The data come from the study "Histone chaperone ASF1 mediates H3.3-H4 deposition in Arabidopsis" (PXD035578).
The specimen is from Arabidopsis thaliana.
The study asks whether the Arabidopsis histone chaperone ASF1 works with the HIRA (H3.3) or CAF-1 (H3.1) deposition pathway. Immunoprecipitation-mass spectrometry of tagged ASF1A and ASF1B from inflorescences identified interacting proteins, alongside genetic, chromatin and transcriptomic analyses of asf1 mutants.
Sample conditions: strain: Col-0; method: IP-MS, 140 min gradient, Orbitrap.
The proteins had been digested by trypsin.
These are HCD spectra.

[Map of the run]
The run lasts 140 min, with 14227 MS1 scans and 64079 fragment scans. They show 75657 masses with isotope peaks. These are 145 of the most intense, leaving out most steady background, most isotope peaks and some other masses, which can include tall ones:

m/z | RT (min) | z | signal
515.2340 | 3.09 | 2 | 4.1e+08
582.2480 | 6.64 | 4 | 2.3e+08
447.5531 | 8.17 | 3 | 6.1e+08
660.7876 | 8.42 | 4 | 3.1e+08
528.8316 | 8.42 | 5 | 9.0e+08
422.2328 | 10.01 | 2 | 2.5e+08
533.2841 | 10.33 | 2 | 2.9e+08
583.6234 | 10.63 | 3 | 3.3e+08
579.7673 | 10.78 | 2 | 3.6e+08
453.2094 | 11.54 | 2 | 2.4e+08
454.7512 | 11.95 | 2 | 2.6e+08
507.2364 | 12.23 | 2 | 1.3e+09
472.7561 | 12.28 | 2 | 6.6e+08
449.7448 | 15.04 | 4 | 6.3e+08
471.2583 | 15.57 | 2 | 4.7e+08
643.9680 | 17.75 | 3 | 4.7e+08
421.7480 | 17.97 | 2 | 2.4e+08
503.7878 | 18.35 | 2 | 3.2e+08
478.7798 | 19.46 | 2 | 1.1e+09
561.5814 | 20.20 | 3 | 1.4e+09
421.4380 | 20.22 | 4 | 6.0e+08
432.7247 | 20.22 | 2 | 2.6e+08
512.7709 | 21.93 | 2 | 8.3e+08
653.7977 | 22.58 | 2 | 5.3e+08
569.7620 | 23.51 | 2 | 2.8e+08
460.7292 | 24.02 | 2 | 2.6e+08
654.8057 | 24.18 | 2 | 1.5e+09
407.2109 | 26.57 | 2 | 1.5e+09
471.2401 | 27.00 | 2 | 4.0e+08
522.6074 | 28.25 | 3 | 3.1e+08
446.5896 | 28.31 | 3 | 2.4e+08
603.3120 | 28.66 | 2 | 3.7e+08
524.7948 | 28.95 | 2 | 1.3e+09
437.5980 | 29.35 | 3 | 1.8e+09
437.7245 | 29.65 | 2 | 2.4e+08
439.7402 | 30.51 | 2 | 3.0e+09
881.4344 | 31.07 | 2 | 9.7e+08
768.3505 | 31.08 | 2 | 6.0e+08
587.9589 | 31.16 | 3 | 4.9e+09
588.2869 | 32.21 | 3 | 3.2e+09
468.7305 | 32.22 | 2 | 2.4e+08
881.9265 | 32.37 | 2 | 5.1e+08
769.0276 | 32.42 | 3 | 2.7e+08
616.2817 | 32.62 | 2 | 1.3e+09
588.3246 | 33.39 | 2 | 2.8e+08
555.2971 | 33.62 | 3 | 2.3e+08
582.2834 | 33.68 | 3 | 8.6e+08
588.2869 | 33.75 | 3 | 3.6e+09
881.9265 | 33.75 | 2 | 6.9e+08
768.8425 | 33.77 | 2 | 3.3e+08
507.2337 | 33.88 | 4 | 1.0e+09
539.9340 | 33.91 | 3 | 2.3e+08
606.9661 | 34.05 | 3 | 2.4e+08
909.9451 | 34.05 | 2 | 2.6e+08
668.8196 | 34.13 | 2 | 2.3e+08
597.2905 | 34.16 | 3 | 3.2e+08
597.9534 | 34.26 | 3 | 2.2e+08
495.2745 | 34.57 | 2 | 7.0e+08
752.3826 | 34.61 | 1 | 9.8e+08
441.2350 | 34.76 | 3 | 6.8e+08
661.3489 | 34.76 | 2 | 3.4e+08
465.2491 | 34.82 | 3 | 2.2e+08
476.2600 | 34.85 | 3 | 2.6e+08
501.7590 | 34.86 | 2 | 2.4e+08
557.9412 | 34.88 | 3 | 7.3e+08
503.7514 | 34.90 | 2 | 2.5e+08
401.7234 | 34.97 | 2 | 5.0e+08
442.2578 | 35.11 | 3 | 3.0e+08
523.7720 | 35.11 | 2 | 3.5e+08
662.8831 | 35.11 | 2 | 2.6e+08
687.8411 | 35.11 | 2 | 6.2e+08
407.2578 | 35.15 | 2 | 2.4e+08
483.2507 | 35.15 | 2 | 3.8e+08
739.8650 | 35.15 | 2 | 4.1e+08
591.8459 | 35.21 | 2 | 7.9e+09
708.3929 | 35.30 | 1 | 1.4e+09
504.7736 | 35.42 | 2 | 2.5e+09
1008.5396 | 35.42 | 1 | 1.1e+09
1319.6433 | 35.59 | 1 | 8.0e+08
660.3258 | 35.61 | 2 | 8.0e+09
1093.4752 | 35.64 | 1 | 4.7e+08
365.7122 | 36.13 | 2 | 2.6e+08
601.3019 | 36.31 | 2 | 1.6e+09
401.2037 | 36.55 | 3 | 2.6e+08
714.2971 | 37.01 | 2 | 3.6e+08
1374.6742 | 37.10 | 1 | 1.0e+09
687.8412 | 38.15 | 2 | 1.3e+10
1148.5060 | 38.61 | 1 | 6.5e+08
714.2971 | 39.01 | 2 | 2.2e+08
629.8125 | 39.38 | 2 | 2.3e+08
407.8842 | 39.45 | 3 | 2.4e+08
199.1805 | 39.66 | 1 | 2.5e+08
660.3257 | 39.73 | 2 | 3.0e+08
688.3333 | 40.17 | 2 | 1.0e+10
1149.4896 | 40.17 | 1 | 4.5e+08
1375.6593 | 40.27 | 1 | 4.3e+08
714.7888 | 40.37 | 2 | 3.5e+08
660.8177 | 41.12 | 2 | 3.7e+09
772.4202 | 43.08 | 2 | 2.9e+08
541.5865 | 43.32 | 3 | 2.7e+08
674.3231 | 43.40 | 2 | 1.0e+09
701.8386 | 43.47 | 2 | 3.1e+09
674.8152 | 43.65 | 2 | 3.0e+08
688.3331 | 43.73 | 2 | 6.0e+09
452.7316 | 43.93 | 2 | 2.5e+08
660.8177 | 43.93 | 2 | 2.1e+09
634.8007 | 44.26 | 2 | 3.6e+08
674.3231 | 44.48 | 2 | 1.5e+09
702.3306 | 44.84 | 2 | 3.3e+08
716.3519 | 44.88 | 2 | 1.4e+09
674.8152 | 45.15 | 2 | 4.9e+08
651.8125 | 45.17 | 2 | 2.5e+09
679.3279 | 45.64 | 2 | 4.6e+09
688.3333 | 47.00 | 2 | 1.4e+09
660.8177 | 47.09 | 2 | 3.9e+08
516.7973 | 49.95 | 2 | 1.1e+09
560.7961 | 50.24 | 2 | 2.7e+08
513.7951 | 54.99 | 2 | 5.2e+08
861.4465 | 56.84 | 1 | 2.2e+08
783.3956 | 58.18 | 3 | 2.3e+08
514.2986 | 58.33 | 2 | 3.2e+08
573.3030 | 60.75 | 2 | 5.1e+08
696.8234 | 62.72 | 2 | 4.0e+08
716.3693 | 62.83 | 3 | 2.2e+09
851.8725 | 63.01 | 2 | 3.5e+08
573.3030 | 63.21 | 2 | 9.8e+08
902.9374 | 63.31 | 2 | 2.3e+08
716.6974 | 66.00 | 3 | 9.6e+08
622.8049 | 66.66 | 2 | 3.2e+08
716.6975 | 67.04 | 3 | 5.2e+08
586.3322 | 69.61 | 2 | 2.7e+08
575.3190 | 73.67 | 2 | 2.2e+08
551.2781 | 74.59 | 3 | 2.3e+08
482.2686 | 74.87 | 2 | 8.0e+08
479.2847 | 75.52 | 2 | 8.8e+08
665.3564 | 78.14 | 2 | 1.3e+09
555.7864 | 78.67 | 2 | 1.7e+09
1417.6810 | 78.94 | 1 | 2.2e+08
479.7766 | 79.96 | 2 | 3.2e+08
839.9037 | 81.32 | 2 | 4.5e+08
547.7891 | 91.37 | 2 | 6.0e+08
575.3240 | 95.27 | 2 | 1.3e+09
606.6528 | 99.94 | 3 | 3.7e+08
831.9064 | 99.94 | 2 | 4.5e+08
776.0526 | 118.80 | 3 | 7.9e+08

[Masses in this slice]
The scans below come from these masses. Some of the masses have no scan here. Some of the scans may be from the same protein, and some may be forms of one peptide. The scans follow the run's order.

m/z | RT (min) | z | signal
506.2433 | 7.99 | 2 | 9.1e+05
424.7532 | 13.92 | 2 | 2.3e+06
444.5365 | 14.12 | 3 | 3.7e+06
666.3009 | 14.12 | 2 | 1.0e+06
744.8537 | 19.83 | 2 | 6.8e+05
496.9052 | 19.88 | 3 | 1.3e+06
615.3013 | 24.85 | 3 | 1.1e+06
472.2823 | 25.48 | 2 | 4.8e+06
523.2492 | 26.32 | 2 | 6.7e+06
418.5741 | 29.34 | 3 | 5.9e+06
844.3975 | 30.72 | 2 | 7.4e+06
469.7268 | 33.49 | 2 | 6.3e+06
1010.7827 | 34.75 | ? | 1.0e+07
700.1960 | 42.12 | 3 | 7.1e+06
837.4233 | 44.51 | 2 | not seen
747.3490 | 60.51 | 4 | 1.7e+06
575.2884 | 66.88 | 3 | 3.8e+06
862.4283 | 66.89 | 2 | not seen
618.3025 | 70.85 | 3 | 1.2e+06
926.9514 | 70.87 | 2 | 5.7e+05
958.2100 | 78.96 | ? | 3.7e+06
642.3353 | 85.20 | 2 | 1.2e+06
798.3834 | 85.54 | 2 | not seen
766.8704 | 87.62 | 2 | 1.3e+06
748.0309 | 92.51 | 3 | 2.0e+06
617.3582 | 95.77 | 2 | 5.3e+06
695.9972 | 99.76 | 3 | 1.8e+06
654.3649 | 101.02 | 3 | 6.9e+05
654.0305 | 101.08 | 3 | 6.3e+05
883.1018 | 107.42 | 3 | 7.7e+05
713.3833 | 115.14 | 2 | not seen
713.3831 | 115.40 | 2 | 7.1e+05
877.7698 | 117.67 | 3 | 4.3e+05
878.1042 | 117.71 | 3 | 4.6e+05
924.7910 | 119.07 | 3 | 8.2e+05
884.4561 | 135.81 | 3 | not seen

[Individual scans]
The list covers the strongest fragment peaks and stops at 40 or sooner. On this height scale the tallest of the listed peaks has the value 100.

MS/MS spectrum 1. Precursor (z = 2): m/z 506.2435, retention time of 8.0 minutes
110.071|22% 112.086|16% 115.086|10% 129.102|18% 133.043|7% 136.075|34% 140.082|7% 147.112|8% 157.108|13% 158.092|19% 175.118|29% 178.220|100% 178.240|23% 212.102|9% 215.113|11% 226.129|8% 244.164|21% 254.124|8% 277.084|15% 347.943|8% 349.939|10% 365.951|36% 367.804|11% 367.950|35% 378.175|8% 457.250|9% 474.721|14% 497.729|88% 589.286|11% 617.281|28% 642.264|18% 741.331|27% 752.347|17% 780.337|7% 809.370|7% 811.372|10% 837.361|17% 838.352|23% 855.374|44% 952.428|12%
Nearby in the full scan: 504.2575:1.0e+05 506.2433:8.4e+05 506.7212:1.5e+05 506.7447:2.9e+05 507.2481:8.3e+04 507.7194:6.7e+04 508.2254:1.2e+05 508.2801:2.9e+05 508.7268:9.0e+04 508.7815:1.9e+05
Plausible peptides:
1) RNVSC(+57.02)YGR, probability 99%
Source protein: Sucrose-phosphate synthase 1 (SPS1, Q94BT0)
Annotated peaks:
- 112.086: immonium R-NH3
- 133.043: immonium C(cam)
- 136.075: immonium Y
- 157.108: y1-H2O
- 158.092: y1-NH3
- 175.118: y1
- 215.113: y2-NH3
- 254.124: b2-NH3
- 378.175: y3-NH3
- 457.250: b4
- 497.729: precursor-NH3++
- 589.286: a5
- 617.281: b5
- 642.264: y5
- 741.331: y6
- 752.347: a6
- 780.337: b6
- 809.370: a7
- 837.361: b7
- 838.352: y7-NH3
- 855.374: y7

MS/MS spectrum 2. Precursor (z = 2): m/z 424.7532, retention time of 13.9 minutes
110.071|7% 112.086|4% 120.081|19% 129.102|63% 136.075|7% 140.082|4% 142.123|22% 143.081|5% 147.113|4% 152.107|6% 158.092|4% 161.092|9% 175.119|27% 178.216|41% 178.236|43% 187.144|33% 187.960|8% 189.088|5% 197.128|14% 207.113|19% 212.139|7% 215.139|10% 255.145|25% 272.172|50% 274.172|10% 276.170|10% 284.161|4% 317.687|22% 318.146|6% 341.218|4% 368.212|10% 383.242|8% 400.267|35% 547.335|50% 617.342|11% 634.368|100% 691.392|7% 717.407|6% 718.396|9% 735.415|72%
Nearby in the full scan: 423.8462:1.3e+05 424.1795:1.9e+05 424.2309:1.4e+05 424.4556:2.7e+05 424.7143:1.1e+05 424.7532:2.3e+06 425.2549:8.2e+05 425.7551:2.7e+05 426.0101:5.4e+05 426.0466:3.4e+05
Plausible peptides:
1) ITSFKPR, probability 99%
Source protein: Sucrose-phosphate synthase 1 (SPS1, Q94BT0)
Annotated peaks:
- 112.086: immonium R-NH3
- 120.081: immonium F
- 158.092: y1-NH3
- 161.092: int(TS-CO)
- 175.119: y1
- 187.144: a2
- 189.088: int(TS)
- 197.128: b2-H2O
- 215.139: b2
- 255.145: y2-NH3
- 272.172: y2
- 274.172: y4++
- 276.170: int(FK)
- 284.161: b3-H2O
- 317.687: y5++
- 368.212: y6++
- 383.242: y3-NH3
- 400.267: y3
- 547.335: y4
- 617.342: y5-NH3
- 634.368: y5
- 717.407: y6-H2O
- 735.415: y6

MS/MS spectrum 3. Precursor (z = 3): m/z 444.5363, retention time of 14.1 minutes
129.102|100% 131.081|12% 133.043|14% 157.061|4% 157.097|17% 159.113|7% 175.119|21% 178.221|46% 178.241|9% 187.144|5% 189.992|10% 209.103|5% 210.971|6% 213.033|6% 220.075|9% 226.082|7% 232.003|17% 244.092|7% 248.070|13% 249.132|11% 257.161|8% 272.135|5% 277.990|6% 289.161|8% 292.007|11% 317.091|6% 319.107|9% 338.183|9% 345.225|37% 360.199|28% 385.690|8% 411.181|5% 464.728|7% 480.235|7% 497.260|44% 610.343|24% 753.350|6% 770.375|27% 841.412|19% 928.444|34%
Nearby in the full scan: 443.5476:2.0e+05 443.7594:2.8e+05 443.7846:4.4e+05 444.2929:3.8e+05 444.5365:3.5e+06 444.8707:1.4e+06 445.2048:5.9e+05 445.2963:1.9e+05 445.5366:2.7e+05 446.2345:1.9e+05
Plausible peptides:
1) GVSC(+57.02)SAC(+57.02)LHANR, probability 99%
Source protein: Sucrose-phosphate synthase 1 (SPS1, Q94BT0)
Annotated peaks:
- 129.102: a2
- 133.043: immonium C(cam)
- 157.097: b2
- 175.119: y1
- 209.103: int(HA)
- 220.075: int(SC(+57.02)-CO)
- 248.070: int(SC(+57.02))
- 249.132: y4++
- 272.135: y2-NH3
- 289.161: y2
- 319.107: int(C(+57.02)SA)
- 360.199: y3
- 385.690: y6++
- 411.181: int(C(+57.02)LH)
- 464.728: y8++
- 480.235: y4-NH3
- 497.260: y4
- 610.343: y5
- 753.350: y6-NH3
- 770.375: y6
- 841.412: y7
- 928.444: y8

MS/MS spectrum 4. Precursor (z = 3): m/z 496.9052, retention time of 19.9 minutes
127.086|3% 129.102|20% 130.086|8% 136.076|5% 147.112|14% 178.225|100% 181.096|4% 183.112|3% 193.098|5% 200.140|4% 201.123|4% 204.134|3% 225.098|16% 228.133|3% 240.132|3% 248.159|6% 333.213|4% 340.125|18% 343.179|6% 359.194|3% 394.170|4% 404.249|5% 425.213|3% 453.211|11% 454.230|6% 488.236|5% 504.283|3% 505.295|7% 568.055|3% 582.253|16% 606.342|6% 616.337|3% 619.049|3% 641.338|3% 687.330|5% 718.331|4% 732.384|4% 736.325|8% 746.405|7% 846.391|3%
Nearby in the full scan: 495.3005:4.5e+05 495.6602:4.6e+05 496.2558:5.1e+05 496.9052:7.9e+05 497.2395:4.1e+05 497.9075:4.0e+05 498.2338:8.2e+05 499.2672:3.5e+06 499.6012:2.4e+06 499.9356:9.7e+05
Plausible peptides:
1) SHDLEPGM(+15.99)TTASVK, probability 98%
Source protein: Protein PHOTOPERIOD-INDEPENDENT EARLY FLOWERING 1 (PIE1, Q7X9V2)
Annotated peaks:
- 129.102: y1-H2O
- 130.086: y1-NH3
- 147.112: y1
- 225.098: b2
- 333.213: y3
- 340.125: b3
- 359.194: int(TASV)
- 404.249: y4
- 425.213: a4
- 453.211: b4
- 454.230: y9++
- 505.295: y5
- 582.253: b5
- 606.342: y6
- 736.325: b7
- 746.405: y8-CH4SO

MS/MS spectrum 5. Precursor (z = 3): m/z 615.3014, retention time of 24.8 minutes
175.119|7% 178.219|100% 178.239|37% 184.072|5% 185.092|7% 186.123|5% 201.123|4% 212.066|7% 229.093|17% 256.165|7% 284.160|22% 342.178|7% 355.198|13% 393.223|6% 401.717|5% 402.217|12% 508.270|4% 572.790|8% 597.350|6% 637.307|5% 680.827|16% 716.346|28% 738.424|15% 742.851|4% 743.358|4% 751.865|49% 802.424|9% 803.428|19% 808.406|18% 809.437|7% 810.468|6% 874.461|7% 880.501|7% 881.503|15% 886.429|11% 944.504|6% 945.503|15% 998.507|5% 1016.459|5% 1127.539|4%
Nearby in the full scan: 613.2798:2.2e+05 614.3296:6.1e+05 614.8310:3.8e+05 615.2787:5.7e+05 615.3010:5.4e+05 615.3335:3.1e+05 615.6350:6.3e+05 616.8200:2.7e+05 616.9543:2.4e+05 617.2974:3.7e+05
Plausible peptides:
1) NNLAASEETEGNPSVRR, probability 99%
Source protein: Protein PHOTOPERIOD-INDEPENDENT EARLY FLOWERING 1 (PIE1, Q7X9V2)
Annotated peaks:
- 175.119: y1
- 212.066: b2-NH3
- 229.093: b2
- 256.165: int(LAA)
- 284.160: int(PSV)
- 342.178: b3
- 393.223: y7++
- 508.270: y9++
- 572.790: y10++
- 597.350: y5-NH3
- 637.307: y11++
- 680.827: y12++
- 716.346: y13++
- 743.358: y14-NH3++
- 751.865: y14++
- 808.406: y15++
- 998.507: y9-NH3
- 1127.539: y10-NH3

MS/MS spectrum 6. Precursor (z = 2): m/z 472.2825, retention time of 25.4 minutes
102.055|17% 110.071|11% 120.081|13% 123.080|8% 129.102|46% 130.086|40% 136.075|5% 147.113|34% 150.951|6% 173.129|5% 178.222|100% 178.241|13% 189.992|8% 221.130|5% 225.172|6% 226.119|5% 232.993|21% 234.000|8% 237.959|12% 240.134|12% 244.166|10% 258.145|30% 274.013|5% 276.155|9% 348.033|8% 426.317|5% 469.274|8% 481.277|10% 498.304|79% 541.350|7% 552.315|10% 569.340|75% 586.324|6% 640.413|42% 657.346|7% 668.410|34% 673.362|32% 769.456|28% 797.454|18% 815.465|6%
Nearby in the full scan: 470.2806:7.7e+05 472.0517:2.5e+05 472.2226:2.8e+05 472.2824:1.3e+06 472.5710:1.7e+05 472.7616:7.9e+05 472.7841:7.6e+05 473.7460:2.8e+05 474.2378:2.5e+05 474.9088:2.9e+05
Plausible peptides:
1) RILDAVEK, probability 98%
Source protein: Sucrose-phosphate synthase 1 (SPS1, Q94BT0)
Annotated peaks:
- 102.055: immonium E
- 129.102: y1-H2O
- 130.086: y1-NH3
- 147.113: y1
- 258.145: y2-H2O
- 276.155: y2
- 481.277: b4-NH3
- 498.304: b4
- 552.315: b5-NH3
- 569.340: b5
- 640.413: a6
- 657.346: y6-NH3
- 668.410: b6
- 769.456: a7
- 797.454: b7

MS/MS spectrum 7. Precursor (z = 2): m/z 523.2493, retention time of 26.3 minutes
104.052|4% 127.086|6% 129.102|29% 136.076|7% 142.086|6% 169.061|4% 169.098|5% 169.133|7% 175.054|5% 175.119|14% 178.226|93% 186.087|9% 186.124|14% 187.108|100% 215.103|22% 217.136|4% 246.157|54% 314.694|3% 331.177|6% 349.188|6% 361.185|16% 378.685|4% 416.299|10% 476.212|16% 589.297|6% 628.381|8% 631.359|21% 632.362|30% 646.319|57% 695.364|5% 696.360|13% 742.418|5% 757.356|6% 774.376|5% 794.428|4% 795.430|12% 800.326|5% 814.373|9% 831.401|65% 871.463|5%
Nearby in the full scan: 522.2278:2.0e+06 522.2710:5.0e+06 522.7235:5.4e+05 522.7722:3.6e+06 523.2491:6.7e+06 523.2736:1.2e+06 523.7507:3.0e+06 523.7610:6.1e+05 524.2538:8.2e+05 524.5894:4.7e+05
Plausible peptides:
1) DVGQGLDDAR, probability 99%
Source protein: Sucrose-phosphate synthase 1 (SPS1, Q94BT0)
Annotated peaks:
- 175.119: y1
- 186.087: int(GQ)
- 187.108: a2
- 215.103: b2
- 246.157: y2
- 361.185: y3
- 378.685: y7-H2O++
- 476.212: y4
- 589.297: y5
- 646.319: y6
- 757.356: y7-NH3
- 774.376: y7
- 814.373: y8-NH3
- 831.401: y8

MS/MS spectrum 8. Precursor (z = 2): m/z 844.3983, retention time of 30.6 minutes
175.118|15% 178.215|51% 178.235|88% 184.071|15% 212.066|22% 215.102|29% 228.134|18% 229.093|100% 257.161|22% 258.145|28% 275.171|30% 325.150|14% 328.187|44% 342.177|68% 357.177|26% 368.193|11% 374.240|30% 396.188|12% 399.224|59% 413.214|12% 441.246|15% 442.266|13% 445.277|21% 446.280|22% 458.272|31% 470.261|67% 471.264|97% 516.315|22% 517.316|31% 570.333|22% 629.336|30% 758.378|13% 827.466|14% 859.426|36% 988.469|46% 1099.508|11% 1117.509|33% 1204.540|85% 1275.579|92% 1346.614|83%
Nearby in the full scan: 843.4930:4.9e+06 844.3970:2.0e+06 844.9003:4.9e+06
Relative to scan 5, this peptide measures about 156.10 Da lighter. Shared peaks include that scan's b2, b3 and y1.
Plausible peptides:
1) NNLAASEETEGNPSVR, probability 99%
Source protein: Protein PHOTOPERIOD-INDEPENDENT EARLY FLOWERING 1 (PIE1, Q7X9V2)
Annotated peaks:
- 175.118: y1
- 212.066: b2-NH3
- 228.134: int(NL)
- 229.093: b2
- 257.161: y2-NH3
- 325.150: b3-NH3
- 342.177: b3
- 396.188: b4-NH3
- 413.214: b4
- 441.246: y4-NH3
- 458.272: y4
- 629.336: y6
- 758.378: y7
- 859.426: y8
- 988.469: y9
- 1099.508: y10-H2O
- 1117.509: y10
- 1204.540: y11
- 1275.579: y12
- 1346.614: y13

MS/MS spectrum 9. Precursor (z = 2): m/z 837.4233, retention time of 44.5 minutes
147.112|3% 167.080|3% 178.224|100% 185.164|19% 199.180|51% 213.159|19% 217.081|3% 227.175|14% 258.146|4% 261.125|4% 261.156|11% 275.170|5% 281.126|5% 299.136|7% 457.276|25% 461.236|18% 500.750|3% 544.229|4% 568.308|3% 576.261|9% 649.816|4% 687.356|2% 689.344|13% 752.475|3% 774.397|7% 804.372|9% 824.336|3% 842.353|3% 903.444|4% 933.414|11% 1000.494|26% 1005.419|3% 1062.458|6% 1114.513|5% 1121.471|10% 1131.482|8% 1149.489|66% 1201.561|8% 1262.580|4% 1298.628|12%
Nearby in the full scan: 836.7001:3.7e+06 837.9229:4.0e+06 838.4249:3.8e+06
Plausible peptides:
1) VIYPSNPESTEPVNK, probability 99%
Source protein: B3 domain-containing protein REM19 (REM19, Q9XIB5)
Annotated peaks:
- 147.112: y1
- 185.164: a2
- 213.159: b2
- 261.156: y2
- 281.126: int(PSN-H2O)
- 299.136: int(PSN)
- 457.276: y4
- 461.236: int(IYPS)
- 500.750: y9++
- 568.308: y5-H2O
- 649.816: y12++
- 774.397: y7
- 903.444: y8
- 1000.494: y9
- 1201.561: y11
- 1298.628: y12

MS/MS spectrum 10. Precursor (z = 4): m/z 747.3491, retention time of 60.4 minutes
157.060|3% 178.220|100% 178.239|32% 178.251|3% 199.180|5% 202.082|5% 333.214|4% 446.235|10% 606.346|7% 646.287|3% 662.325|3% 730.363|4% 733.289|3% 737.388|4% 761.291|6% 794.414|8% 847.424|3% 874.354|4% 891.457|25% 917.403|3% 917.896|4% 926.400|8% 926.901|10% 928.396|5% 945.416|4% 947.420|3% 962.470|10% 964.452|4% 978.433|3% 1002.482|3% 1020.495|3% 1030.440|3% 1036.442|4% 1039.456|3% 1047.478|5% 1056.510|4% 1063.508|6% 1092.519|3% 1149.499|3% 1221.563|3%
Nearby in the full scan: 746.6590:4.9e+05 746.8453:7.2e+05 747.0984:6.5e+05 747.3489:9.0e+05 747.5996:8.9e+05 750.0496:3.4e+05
Plausible peptides:
1) SNDSYGHLAISETHSHDLEPGMTTASVK selected as M+2, probability 90%
Source protein: Protein PHOTOPERIOD-INDEPENDENT EARLY FLOWERING 1 (PIE1, Q7X9V2)
Annotated peaks:
- 202.082: b2
- 333.214: y3
- 446.235: y9++
- 606.346: y6
- 733.289: a7
- 737.388: y7
- 761.291: b7
- 794.414: y8
- 874.354: b8
- 891.457: y9
- 917.403: b17-H2O++
- 917.896: b17-NH3++
- 926.400: b17++
- 926.901: b17++ isotope
- 928.396: b9-NH3
- 945.416: b9
- 1002.482: y10-H2O
- 1020.495: y10
- 1047.478: b19++

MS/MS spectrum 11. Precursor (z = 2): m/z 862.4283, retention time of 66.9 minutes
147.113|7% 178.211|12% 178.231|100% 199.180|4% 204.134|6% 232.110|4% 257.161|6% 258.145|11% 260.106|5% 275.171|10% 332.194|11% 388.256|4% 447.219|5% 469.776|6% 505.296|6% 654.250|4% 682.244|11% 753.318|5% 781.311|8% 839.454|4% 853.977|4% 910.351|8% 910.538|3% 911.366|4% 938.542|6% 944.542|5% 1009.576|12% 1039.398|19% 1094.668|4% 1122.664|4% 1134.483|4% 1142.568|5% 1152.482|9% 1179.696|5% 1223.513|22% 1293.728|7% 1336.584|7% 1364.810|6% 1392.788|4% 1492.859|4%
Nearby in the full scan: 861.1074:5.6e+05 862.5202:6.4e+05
Plausible peptides:
1) ADNEDHVEEIALLQK, probability 99%
Source protein: Protein PHOTOPERIOD-INDEPENDENT EARLY FLOWERING 1 (PIE1, Q7X9V2)
Annotated peaks:
- 147.113: y1
- 257.161: y2-H2O
- 258.145: y2-NH3
- 275.171: y2
- 388.256: y3
- 654.250: a6
- 682.244: b6
- 753.318: a7
- 781.311: b7
- 910.351: b8
- 1039.398: b9
- 1152.482: b10
- 1223.513: b11
Probably mixed in: RPATSLNVVALGNVGAGK (2+, m/z 862.49): y2 204.134, y4 332.194, b9 938.542, b10 1009.576, b11 1122.664, b13 1293.728, b14 1392.788

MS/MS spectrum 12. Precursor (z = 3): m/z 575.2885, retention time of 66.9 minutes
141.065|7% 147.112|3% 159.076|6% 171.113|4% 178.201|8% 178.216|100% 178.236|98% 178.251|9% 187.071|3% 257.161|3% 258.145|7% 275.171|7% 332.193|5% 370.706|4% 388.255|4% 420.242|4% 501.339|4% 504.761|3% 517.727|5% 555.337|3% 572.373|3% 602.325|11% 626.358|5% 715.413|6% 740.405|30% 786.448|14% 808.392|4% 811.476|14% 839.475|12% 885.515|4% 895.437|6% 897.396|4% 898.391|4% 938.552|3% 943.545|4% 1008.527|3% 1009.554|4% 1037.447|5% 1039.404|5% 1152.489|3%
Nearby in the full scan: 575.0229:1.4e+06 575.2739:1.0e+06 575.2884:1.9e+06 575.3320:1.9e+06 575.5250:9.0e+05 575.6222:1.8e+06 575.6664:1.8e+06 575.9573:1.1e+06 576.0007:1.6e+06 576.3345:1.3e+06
Same neutral mass as scan 11, in a different charge state and at about the same time. Shared peaks include scan 11's b9, b10, y1, y2 and y3.
Plausible peptides:
1) ADNEDHVEEIALLQK, probability 90%
Source protein: Protein PHOTOPERIOD-INDEPENDENT EARLY FLOWERING 1 (PIE1, Q7X9V2)
Annotated peaks:
- 147.112: y1
- 159.076: a2
- 187.071: b2
- 257.161: y2-H2O
- 258.145: y2-NH3
- 275.171: y2
- 388.255: y3
- 501.339: y4
- 572.373: y5
- 943.545: y8
- 1039.404: b9
- 1152.489: b10
Probably mixed in: RPATSLNVVALGNVGAGK (3+, m/z 575.33): y4 332.193, y7 602.325, b6 626.358, y8 715.413, b7 740.405, y9 786.448, b8 839.475, y10 885.515

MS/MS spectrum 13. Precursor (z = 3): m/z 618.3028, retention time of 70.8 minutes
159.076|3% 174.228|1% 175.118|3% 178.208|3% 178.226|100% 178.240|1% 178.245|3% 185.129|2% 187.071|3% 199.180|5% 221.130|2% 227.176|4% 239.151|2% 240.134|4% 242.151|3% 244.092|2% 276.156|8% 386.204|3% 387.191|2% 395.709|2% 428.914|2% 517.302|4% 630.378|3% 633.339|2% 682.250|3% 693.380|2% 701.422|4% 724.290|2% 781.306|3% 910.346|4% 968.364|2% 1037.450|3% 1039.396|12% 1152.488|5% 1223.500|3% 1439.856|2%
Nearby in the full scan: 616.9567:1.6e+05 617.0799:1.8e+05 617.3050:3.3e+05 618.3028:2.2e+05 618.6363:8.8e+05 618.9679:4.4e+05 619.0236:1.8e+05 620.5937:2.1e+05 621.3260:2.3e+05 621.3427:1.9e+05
Against scan 12, the neutral mass is about 129.04 Da heavier. Shared peaks include that scan's b2, b9 and b10. Shifted by that mass: that scan's y1 to 276.156 (y2 here), y3 to 517.302 (y4 here), y4 to 630.378 (y5 here), y5 to 701.422 (y6 here).
Plausible peptides:
1) ADNEDHVEEIALLQKE, probability 99%
Source protein: Protein PHOTOPERIOD-INDEPENDENT EARLY FLOWERING 1 (PIE1, Q7X9V2)
Annotated peaks:
- 159.076: a2
- 187.071: b2
- 276.156: y2
- 386.204: y3-H2O
- 387.191: y3-NH3
- 517.302: y4
- 630.378: y5
- 682.250: b6
- 701.422: y6
- 781.306: b7
- 910.346: b8
- 1039.396: b9
- 1152.488: b10
- 1223.500: b11

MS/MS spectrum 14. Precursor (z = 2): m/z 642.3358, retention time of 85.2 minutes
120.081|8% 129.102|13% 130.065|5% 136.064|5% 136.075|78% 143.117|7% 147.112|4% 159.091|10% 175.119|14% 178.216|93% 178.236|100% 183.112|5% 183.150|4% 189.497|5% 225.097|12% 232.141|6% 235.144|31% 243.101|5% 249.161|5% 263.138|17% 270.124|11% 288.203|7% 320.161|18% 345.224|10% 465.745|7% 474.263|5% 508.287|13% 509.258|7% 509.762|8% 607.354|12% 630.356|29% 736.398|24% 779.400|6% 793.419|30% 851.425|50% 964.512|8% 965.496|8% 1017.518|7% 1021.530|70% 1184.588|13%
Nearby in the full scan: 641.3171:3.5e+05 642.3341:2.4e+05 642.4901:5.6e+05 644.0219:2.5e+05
Plausible peptides:
1) VYGIDEVYLGR, probability 99%
Source protein: Probable pectinesterase 67 (PME67, Q9LSP1)
Annotated peaks:
- 136.075: immonium Y
- 175.119: y1
- 232.141: y2
- 235.144: a2
- 263.138: b2
- 320.161: b3
- 345.224: y3
- 508.287: y4
- 607.354: y5
- 736.398: y6
- 851.425: y7
- 964.512: y8
- 1021.530: y9
- 1184.588: y10

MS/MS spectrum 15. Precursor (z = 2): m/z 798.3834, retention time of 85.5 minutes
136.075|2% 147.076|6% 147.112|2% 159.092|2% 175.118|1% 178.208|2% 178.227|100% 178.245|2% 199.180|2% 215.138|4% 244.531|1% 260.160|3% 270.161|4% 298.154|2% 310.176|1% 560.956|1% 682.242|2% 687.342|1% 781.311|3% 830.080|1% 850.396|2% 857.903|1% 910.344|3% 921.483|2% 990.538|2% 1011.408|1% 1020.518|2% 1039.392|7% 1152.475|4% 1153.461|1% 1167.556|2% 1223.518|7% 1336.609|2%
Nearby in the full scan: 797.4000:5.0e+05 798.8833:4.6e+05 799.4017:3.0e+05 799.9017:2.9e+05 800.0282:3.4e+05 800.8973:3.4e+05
Against scan 11, the neutral mass is about 128.09 Da lighter. Recurring here: scan 11's b6, b7, b8, b9, b10 and b11. Moved by the same mass: scan 11's y2 to 147.076 (y1 here), y3 to 260.160 (y2 here).
Plausible peptides:
1) ADNEDHVEEIALLQ, probability 99%
Source protein: Protein PHOTOPERIOD-INDEPENDENT EARLY FLOWERING 1 (PIE1, Q7X9V2)
Annotated peaks:
- 147.076: y1
- 260.160: y2
- 682.242: b6
- 781.311: b7
- 910.344: b8
- 1039.392: b9
- 1152.475: b10
- 1223.518: b11
- 1336.609: b12

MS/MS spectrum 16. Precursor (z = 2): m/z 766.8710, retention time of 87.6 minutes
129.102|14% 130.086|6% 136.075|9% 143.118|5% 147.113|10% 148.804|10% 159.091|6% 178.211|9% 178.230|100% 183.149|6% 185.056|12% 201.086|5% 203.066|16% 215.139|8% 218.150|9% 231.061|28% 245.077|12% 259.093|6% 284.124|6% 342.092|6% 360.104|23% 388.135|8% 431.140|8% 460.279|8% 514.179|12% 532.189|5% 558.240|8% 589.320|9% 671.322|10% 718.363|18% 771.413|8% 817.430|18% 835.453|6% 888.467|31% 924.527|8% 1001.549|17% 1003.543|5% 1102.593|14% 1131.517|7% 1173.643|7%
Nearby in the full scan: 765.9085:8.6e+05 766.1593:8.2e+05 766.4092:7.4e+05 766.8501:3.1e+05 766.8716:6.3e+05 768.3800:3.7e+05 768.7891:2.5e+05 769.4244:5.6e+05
Plausible peptides:
1) DDEATLAVEEELAK, probability 99%
Source protein: Protein PHOTOPERIOD-INDEPENDENT EARLY FLOWERING 1 (PIE1, Q7X9V2)
Annotated peaks:
- 129.102: y1-H2O
- 130.086: y1-NH3
- 147.113: y1
- 201.086: int(EA)
- 203.066: a2
- 215.139: int(TL)
- 218.150: y2
- 231.061: b2
- 245.077: int(DE)
- 259.093: int(EE)
- 342.092: b3-H2O
- 360.104: b3
- 388.135: int(EEE)
- 431.140: b4
- 460.279: y4
- 514.179: b5-H2O
- 532.189: b5
- 589.320: y5
- 718.363: y6
- 817.430: y7
- 888.467: y8
- 1001.549: y9
- 1102.593: y10
- 1173.643: y11

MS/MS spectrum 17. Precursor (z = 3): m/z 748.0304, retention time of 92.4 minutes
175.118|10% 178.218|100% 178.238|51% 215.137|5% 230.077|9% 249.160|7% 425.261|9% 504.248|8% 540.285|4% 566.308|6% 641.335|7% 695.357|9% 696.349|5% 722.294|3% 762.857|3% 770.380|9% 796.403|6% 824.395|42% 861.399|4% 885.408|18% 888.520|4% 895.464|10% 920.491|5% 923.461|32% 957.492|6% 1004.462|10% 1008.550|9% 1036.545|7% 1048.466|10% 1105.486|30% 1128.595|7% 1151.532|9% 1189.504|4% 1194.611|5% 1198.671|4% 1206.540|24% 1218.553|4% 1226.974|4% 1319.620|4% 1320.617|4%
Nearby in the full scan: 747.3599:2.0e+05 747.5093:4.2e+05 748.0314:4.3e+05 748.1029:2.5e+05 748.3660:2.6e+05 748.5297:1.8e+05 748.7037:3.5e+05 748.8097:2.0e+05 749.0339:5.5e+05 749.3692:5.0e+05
Plausible peptides:
1) RYFVEEVITGYDETDLHR, probability 99%
Source protein: Sucrose-phosphate synthase 1 (SPS1, Q94BT0)
Annotated peaks:
- 175.118: y1
- 215.137: int(IT)
- 425.261: y3
- 540.285: y4
- 566.308: b4
- 641.335: y5
- 695.357: b5
- 770.380: y6
- 796.403: a6
- 824.395: b6
- 885.408: y7
- 895.464: a7
- 923.461: b7
- 1008.550: a8
- 1036.545: b8
- 1048.466: y8
- 1105.486: y9
- 1189.504: y10-NH3
- 1194.611: b10
- 1206.540: y10
- 1319.620: y11
- 1320.617: y11 isotope

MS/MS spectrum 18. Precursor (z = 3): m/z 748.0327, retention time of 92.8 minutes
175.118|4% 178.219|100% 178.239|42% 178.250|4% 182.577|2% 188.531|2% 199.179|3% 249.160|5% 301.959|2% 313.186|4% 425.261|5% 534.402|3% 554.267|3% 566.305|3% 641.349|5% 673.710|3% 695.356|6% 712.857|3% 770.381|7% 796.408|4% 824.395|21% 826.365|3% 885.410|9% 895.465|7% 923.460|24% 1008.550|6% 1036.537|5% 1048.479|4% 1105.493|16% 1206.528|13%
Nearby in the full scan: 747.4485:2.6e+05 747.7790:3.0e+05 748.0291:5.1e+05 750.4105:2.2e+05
Same precursor as scan 17 and at about the same time. Shared peaks include that scan's y1, y3, y5, y6, y7, y8, y9 and y10.
Plausible peptides:
1) RYFVEEVITGYDETDLHR, probability 99%
Source protein: Sucrose-phosphate synthase 1 (SPS1, Q94BT0)
Annotated peaks:
- 175.118: y1
- 425.261: y3
- 566.305: b4
- 641.349: y5
- 695.356: b5
- 770.381: y6
- 824.395: b6
- 885.410: y7
- 895.465: a7
- 923.460: b7
- 1008.550: a8
- 1036.537: b8
- 1048.479: y8
- 1105.493: y9
- 1206.528: y10

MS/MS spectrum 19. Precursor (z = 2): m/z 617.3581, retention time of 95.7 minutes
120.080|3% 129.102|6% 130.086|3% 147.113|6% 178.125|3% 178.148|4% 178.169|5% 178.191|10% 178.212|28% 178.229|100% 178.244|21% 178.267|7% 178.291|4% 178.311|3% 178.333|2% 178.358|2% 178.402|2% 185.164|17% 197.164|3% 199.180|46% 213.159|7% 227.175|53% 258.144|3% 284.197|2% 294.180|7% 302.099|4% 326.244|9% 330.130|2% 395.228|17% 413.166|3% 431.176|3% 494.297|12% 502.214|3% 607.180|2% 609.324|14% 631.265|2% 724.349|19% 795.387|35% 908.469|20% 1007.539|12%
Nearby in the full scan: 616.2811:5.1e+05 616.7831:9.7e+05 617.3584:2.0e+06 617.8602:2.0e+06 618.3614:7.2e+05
Plausible peptides:
1) LLLEGAIETFK, probability 70%
2) anything else, probability 30%
Source protein: 6,7-dimethyl-8-ribityllumazine synthase, chloroplastic (At2g44050, O80575), if the peptide is right
Annotated peaks:
- 120.080: immonium F
- 129.102: y1-H2O
- 130.086: y1-NH3
- 147.113: y1
- 199.180: a2
- 227.175: b2
- 294.180: y2
- 395.228: y3
- 1007.539: y9

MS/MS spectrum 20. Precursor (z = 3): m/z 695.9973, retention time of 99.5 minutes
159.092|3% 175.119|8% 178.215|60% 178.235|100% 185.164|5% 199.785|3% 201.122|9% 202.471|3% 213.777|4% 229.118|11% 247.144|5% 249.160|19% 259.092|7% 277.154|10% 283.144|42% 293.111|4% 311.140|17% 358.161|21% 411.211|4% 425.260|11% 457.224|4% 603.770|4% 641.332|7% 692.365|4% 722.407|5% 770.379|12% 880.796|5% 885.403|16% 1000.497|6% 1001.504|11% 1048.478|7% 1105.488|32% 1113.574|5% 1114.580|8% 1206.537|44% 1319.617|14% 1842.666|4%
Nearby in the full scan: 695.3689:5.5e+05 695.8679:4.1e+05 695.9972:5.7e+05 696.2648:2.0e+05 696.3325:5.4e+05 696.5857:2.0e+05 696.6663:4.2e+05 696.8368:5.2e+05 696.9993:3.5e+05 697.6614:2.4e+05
Relative to scan 17, this peptide measures about 156.10 Da lighter. The peaks in common include scan 17's y3, y5, y6, y7, y8, y9, y10 and y11.
Plausible peptides:
1) YFVEEVITGYDETDLHR, probability 99%
Source protein: Sucrose-phosphate synthase 1 (SPS1, Q94BT0)
Annotated peaks:
- 175.119: y1
- 201.122: int(VE-CO)
- 229.118: int(VE)
- 247.144: int(FV)
- 259.092: int(EE)
- 283.144: a2
- 311.140: b2
- 358.161: int(VEE)
- 425.260: y3
- 603.770: y10++
- 641.332: y5
- 770.379: y6
- 885.403: y7
- 1048.478: y8
- 1105.488: y9
- 1206.537: y10
- 1319.617: y11

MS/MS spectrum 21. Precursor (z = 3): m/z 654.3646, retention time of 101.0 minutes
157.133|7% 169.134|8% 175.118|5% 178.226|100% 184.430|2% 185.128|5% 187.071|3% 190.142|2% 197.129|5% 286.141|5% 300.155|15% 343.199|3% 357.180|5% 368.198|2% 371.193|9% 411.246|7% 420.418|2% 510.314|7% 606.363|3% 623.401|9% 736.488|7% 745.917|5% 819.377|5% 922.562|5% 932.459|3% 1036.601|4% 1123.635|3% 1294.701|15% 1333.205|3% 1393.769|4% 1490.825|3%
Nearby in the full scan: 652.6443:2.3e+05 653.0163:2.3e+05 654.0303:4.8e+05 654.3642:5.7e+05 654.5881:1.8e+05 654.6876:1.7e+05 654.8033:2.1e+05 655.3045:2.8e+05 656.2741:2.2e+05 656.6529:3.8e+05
Plausible peptides:
1) AIDAVPVGNSNWIIVHVR selected as M+1, probability 99%
Source protein: Probable pectinesterase 67 (PME67, Q9LSP1)
Annotated peaks:
- 157.133: a2
- 169.134: int(VP-CO)
- 175.118: y1
- 185.128: b2
- 187.071: int(DA)
- 197.129: int(VP)
- 286.141: int(DAV)
- 300.155: b3
- 343.199: a4
- 371.193: b4
- 411.246: y3
- 510.314: y4
- 623.401: y5
- 736.488: y6
- 745.917: y13++
- 922.562: y7
- 1036.601: y8
- 1123.635: y9
- 1294.701: y11
- 1393.769: y12
- 1490.825: y13

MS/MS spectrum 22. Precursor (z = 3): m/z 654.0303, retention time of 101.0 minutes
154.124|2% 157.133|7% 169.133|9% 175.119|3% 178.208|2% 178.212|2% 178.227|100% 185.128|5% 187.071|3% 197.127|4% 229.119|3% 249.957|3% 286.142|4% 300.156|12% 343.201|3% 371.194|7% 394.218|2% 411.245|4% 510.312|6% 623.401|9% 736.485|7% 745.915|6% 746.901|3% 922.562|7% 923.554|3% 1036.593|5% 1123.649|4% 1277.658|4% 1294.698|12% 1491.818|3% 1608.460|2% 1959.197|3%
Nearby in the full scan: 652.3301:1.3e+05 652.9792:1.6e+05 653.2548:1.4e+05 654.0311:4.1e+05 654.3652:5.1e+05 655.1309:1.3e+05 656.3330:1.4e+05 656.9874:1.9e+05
Plausible peptides:
1) AIDAVPVGNSNWIIVHVR, probability 99%
Source protein: Probable pectinesterase 67 (PME67, Q9LSP1)
Annotated peaks:
- 157.133: a2
- 175.119: y1
- 185.128: b2
- 286.142: int(DAV)
- 300.156: b3
- 343.201: a4
- 371.194: b4
- 394.218: y3-NH3
- 411.245: y3
- 510.312: y4
- 623.401: y5
- 736.485: y6
- 745.915: y13++
- 922.562: y7
- 1036.593: y8
- 1123.649: y9
- 1277.658: y11-NH3
- 1294.698: y11

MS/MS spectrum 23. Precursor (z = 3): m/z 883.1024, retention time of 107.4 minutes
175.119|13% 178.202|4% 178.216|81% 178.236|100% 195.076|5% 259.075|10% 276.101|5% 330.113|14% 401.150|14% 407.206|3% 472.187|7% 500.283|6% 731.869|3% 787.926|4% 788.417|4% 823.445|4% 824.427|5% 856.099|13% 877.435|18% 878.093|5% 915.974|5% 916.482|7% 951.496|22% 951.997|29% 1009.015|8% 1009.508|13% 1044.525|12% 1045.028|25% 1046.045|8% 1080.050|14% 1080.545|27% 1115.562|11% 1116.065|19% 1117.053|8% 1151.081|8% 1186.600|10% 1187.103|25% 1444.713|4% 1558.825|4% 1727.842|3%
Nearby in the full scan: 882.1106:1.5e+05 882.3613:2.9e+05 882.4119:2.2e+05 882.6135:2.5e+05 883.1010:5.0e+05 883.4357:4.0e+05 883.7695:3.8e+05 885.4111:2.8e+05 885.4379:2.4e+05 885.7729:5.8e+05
Plausible peptides:
1) QM(+15.99)AAAAADAGQAISSFENQLRPIDR, probability 99%
Source protein: Protein PHOTOPERIOD-INDEPENDENT EARLY FLOWERING 1 (PIE1, Q7X9V2)
Annotated peaks:
- 175.119: y1
- 259.075: b2-NH3
- 276.101: b2
- 330.113: b3-NH3
- 401.150: b4-NH3
- 472.187: b5-NH3
- 500.283: y4
- 915.974: y16++
- 916.482: y16++ isotope
- 951.496: y17++
- 951.997: y17++ isotope
- 1009.015: y18++
- 1009.508: y18++ isotope
- 1044.525: y19++
- 1045.028: y19++ isotope
- 1080.050: y20++
- 1080.545: y20++ isotope
- 1115.562: y21++
- 1116.065: y21++ isotope
- 1151.081: y22++
- 1186.600: y23++
- 1187.103: y23++ isotope
- 1444.713: y12-NH3

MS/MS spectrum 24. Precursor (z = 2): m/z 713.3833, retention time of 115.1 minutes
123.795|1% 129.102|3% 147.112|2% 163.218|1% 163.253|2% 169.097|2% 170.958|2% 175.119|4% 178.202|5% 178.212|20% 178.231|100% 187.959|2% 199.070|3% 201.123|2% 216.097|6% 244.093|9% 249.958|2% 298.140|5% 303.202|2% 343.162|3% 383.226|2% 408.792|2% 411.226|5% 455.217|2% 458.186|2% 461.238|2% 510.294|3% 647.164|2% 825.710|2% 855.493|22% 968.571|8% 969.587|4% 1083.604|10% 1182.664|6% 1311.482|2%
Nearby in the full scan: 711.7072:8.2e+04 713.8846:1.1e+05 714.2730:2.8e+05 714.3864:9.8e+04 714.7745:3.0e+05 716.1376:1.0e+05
Plausible peptides:
1) NEVDLPVEELLR, probability 90%
Source protein: Protein PHOTOPERIOD-INDEPENDENT EARLY FLOWERING 1 (PIE1, Q7X9V2)
Annotated peaks:
- 175.119: y1
- 216.097: a2
- 244.093: b2
- 343.162: b3
- 458.186: b4
- 855.493: y7
- 968.571: y8
- 1083.604: y9
- 1182.664: y10

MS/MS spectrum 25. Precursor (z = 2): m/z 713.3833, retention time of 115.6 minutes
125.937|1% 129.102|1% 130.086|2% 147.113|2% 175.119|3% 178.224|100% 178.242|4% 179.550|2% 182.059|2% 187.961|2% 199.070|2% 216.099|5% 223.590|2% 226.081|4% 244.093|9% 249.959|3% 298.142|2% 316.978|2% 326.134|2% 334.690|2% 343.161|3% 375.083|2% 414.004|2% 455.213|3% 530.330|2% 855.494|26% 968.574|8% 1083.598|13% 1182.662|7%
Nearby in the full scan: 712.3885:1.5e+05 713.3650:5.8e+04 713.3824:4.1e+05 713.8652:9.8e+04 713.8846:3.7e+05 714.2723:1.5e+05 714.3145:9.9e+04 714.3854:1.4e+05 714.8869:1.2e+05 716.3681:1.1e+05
Same precursor as scan 24 and at about the same time. The peaks in common include scan 24's b2, b3, y1, y7, y8, y9 and y10.
Plausible peptides:
1) NEVDLPVEELLR, probability 99%
Source protein: Protein PHOTOPERIOD-INDEPENDENT EARLY FLOWERING 1 (PIE1, Q7X9V2)
Annotated peaks:
- 175.119: y1
- 216.099: a2
- 226.081: b2-H2O
- 244.093: b2
- 326.134: b3-NH3
- 343.161: b3
- 455.213: int(PVEE)
- 530.330: y4
- 855.494: y7
- 968.574: y8
- 1083.598: y9
- 1182.662: y10

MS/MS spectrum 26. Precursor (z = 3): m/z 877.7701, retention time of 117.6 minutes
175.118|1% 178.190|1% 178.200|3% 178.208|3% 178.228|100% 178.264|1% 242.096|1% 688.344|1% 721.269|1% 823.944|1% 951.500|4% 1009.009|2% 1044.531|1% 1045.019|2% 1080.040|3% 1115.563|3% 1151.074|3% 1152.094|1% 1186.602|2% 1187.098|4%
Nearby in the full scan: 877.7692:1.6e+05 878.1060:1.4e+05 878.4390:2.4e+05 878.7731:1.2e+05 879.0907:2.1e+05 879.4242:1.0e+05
Relative to scan 23, the neutral mass is about 16.00 Da lighter. Shared peaks include scan 23's y1, y17++, y18++, y19++, y20++, y21++, y22++ and y23++.
Plausible peptides:
1) QMAAAAADAGQAISSFENQLRPIDR, probability 90%
Source protein: Protein PHOTOPERIOD-INDEPENDENT EARLY FLOWERING 1 (PIE1, Q7X9V2)
Annotated peaks:
- 175.118: y1
- 242.096: b2-H2O
- 951.500: y17++
- 1009.009: y18++
- 1044.531: y19++
- 1080.040: y20++
- 1115.563: y21++
- 1151.074: y22++
- 1186.602: y23++
- 1187.098: y23++ isotope

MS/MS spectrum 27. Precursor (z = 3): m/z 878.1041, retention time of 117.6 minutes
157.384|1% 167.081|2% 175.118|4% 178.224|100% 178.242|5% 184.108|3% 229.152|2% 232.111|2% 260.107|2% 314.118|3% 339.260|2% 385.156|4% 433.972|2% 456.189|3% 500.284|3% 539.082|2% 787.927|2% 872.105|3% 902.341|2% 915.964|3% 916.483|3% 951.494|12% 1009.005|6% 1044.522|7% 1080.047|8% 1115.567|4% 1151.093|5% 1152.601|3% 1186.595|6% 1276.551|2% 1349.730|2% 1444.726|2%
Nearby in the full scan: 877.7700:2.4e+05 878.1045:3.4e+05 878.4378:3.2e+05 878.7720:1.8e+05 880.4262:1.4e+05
Plausible peptides:
1) QMAAAAADAGQAISSFENQLRPIDR selected as M+1, probability 90%
Source protein: Protein PHOTOPERIOD-INDEPENDENT EARLY FLOWERING 1 (PIE1, Q7X9V2)
Annotated peaks:
- 175.118: y1
- 232.111: a2
- 260.107: b2
- 314.118: b3-NH3
- 385.156: b4-NH3
- 456.189: b5-NH3
- 500.284: y4
- 787.927: y13++
- 872.105: precursor-NH3+++
- 915.964: y16++
- 951.494: y17++
- 1009.005: y18++
- 1044.522: y19++
- 1080.047: y20++
- 1115.567: y21++
- 1151.093: y22++
- 1186.595: y23++
- 1444.726: y12-NH3

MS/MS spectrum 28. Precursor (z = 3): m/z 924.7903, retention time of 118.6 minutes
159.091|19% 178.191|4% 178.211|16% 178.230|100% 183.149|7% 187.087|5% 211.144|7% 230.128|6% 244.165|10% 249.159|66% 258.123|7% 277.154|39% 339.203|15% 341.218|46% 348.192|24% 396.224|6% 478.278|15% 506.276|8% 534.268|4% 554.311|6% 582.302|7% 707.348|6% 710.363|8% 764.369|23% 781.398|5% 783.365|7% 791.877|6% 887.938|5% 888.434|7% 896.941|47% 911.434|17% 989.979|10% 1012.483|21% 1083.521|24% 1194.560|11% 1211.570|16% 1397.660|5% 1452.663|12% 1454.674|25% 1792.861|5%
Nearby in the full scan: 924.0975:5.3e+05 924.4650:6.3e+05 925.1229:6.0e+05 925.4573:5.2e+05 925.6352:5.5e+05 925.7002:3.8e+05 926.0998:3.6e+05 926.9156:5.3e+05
Plausible peptides: not identified

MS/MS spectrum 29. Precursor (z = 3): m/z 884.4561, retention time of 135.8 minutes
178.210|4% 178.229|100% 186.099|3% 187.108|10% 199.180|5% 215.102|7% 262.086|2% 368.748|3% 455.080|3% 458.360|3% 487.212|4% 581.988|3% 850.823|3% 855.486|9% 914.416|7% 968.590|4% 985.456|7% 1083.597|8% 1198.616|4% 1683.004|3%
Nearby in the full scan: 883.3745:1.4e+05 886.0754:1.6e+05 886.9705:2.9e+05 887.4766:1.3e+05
Plausible peptides:
1) ERQEELEALQNEVDLPVEELLR, probability 60%
2) anything else, probability 40%
Source protein: Protein PHOTOPERIOD-INDEPENDENT EARLY FLOWERING 1 (PIE1, Q7X9V2), if the peptide is right
Annotated peaks:
- 855.486: y7
- 914.416: b7
- 985.456: b8
- 1083.597: y9

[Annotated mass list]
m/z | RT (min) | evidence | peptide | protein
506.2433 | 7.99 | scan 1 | RNVSC(+57.02)YGR | SPS1
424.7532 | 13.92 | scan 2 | ITSFKPR | SPS1
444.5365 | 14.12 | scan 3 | GVSC(+57.02)SAC(+57.02)LHANR | SPS1
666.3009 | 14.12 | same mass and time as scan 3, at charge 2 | GVSC(+57.02)SAC(+57.02)LHANR | SPS1
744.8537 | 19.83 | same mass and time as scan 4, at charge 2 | SHDLEPGM(+15.99)TTASVK | PIE1
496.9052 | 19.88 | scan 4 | SHDLEPGM(+15.99)TTASVK | PIE1
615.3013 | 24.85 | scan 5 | NNLAASEETEGNPSVRR | PIE1
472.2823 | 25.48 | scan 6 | RILDAVEK | SPS1
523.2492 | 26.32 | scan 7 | DVGQGLDDAR | SPS1
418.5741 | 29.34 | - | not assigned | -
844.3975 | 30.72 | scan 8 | NNLAASEETEGNPSVR | PIE1
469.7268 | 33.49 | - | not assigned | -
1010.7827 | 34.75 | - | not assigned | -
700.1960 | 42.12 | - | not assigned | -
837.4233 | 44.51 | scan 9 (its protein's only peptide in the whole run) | VIYPSNPESTEPVNK | REM19 (rests on one peptide)
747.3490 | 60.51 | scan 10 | SNDSYGHLAISETHSHDLEPGMTTASVK selected as M+2 | PIE1
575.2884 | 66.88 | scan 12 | ADNEDHVEEIALLQK | PIE1
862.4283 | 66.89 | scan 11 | ADNEDHVEEIALLQK | PIE1
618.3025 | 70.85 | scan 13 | ADNEDHVEEIALLQKE | PIE1
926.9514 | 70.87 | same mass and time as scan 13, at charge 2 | ADNEDHVEEIALLQKE | PIE1
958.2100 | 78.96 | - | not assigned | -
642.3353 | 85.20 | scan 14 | VYGIDEVYLGR | PME67
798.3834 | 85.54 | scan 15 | ADNEDHVEEIALLQ | PIE1
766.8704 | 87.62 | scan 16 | DDEATLAVEEELAK | PIE1
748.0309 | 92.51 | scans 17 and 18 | RYFVEEVITGYDETDLHR | SPS1
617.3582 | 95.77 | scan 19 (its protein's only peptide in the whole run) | LLLEGAIETFK (uncertain) | At2g44050, if the peptide is right (rests on one peptide)
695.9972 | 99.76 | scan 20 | YFVEEVITGYDETDLHR | SPS1
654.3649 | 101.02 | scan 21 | AIDAVPVGNSNWIIVHVR selected as M+1 | PME67
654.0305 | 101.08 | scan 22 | AIDAVPVGNSNWIIVHVR | PME67
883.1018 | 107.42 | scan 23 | QM(+15.99)AAAAADAGQAISSFENQLRPIDR | PIE1
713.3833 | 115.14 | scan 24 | NEVDLPVEELLR | PIE1
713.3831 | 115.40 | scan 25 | NEVDLPVEELLR | PIE1
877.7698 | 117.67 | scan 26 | QMAAAAADAGQAISSFENQLRPIDR | PIE1
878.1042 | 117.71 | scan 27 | QMAAAAADAGQAISSFENQLRPIDR selected as M+1 | PIE1
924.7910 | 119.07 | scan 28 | not assigned | -
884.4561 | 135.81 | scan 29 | ERQEELEALQNEVDLPVEELLR (uncertain) | PIE1, if the peptide is right

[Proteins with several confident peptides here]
- Scans 1, 2, 3, 6, 7, 17, 18 and 20: 7 peptides of Sucrose-phosphate synthase 1 (SPS1, Q94BT0). These scans cover residues 16-25, 42-59, 415-422, 665-671, 786-793 and 996-1007 of its 1043 residues.
- Scans 4, 5, 8, 10, 11, 12, 13, 15, 16, 23, 24, 25, 26 and 27: 10 peptides of Protein PHOTOPERIOD-INDEPENDENT EARLY FLOWERING 1 (PIE1, Q7X9V2). These scans cover residues 249-260, 312-356, 384-413 and 1371-1395 of its 2055 residues. Scan 29 may belong here too.
- Scans 14, 21 and 22: 2 peptides of Probable pectinesterase 67 (PME67, Q9LSP1). These scans cover residues 62-79 and 246-256 of its 344 residues.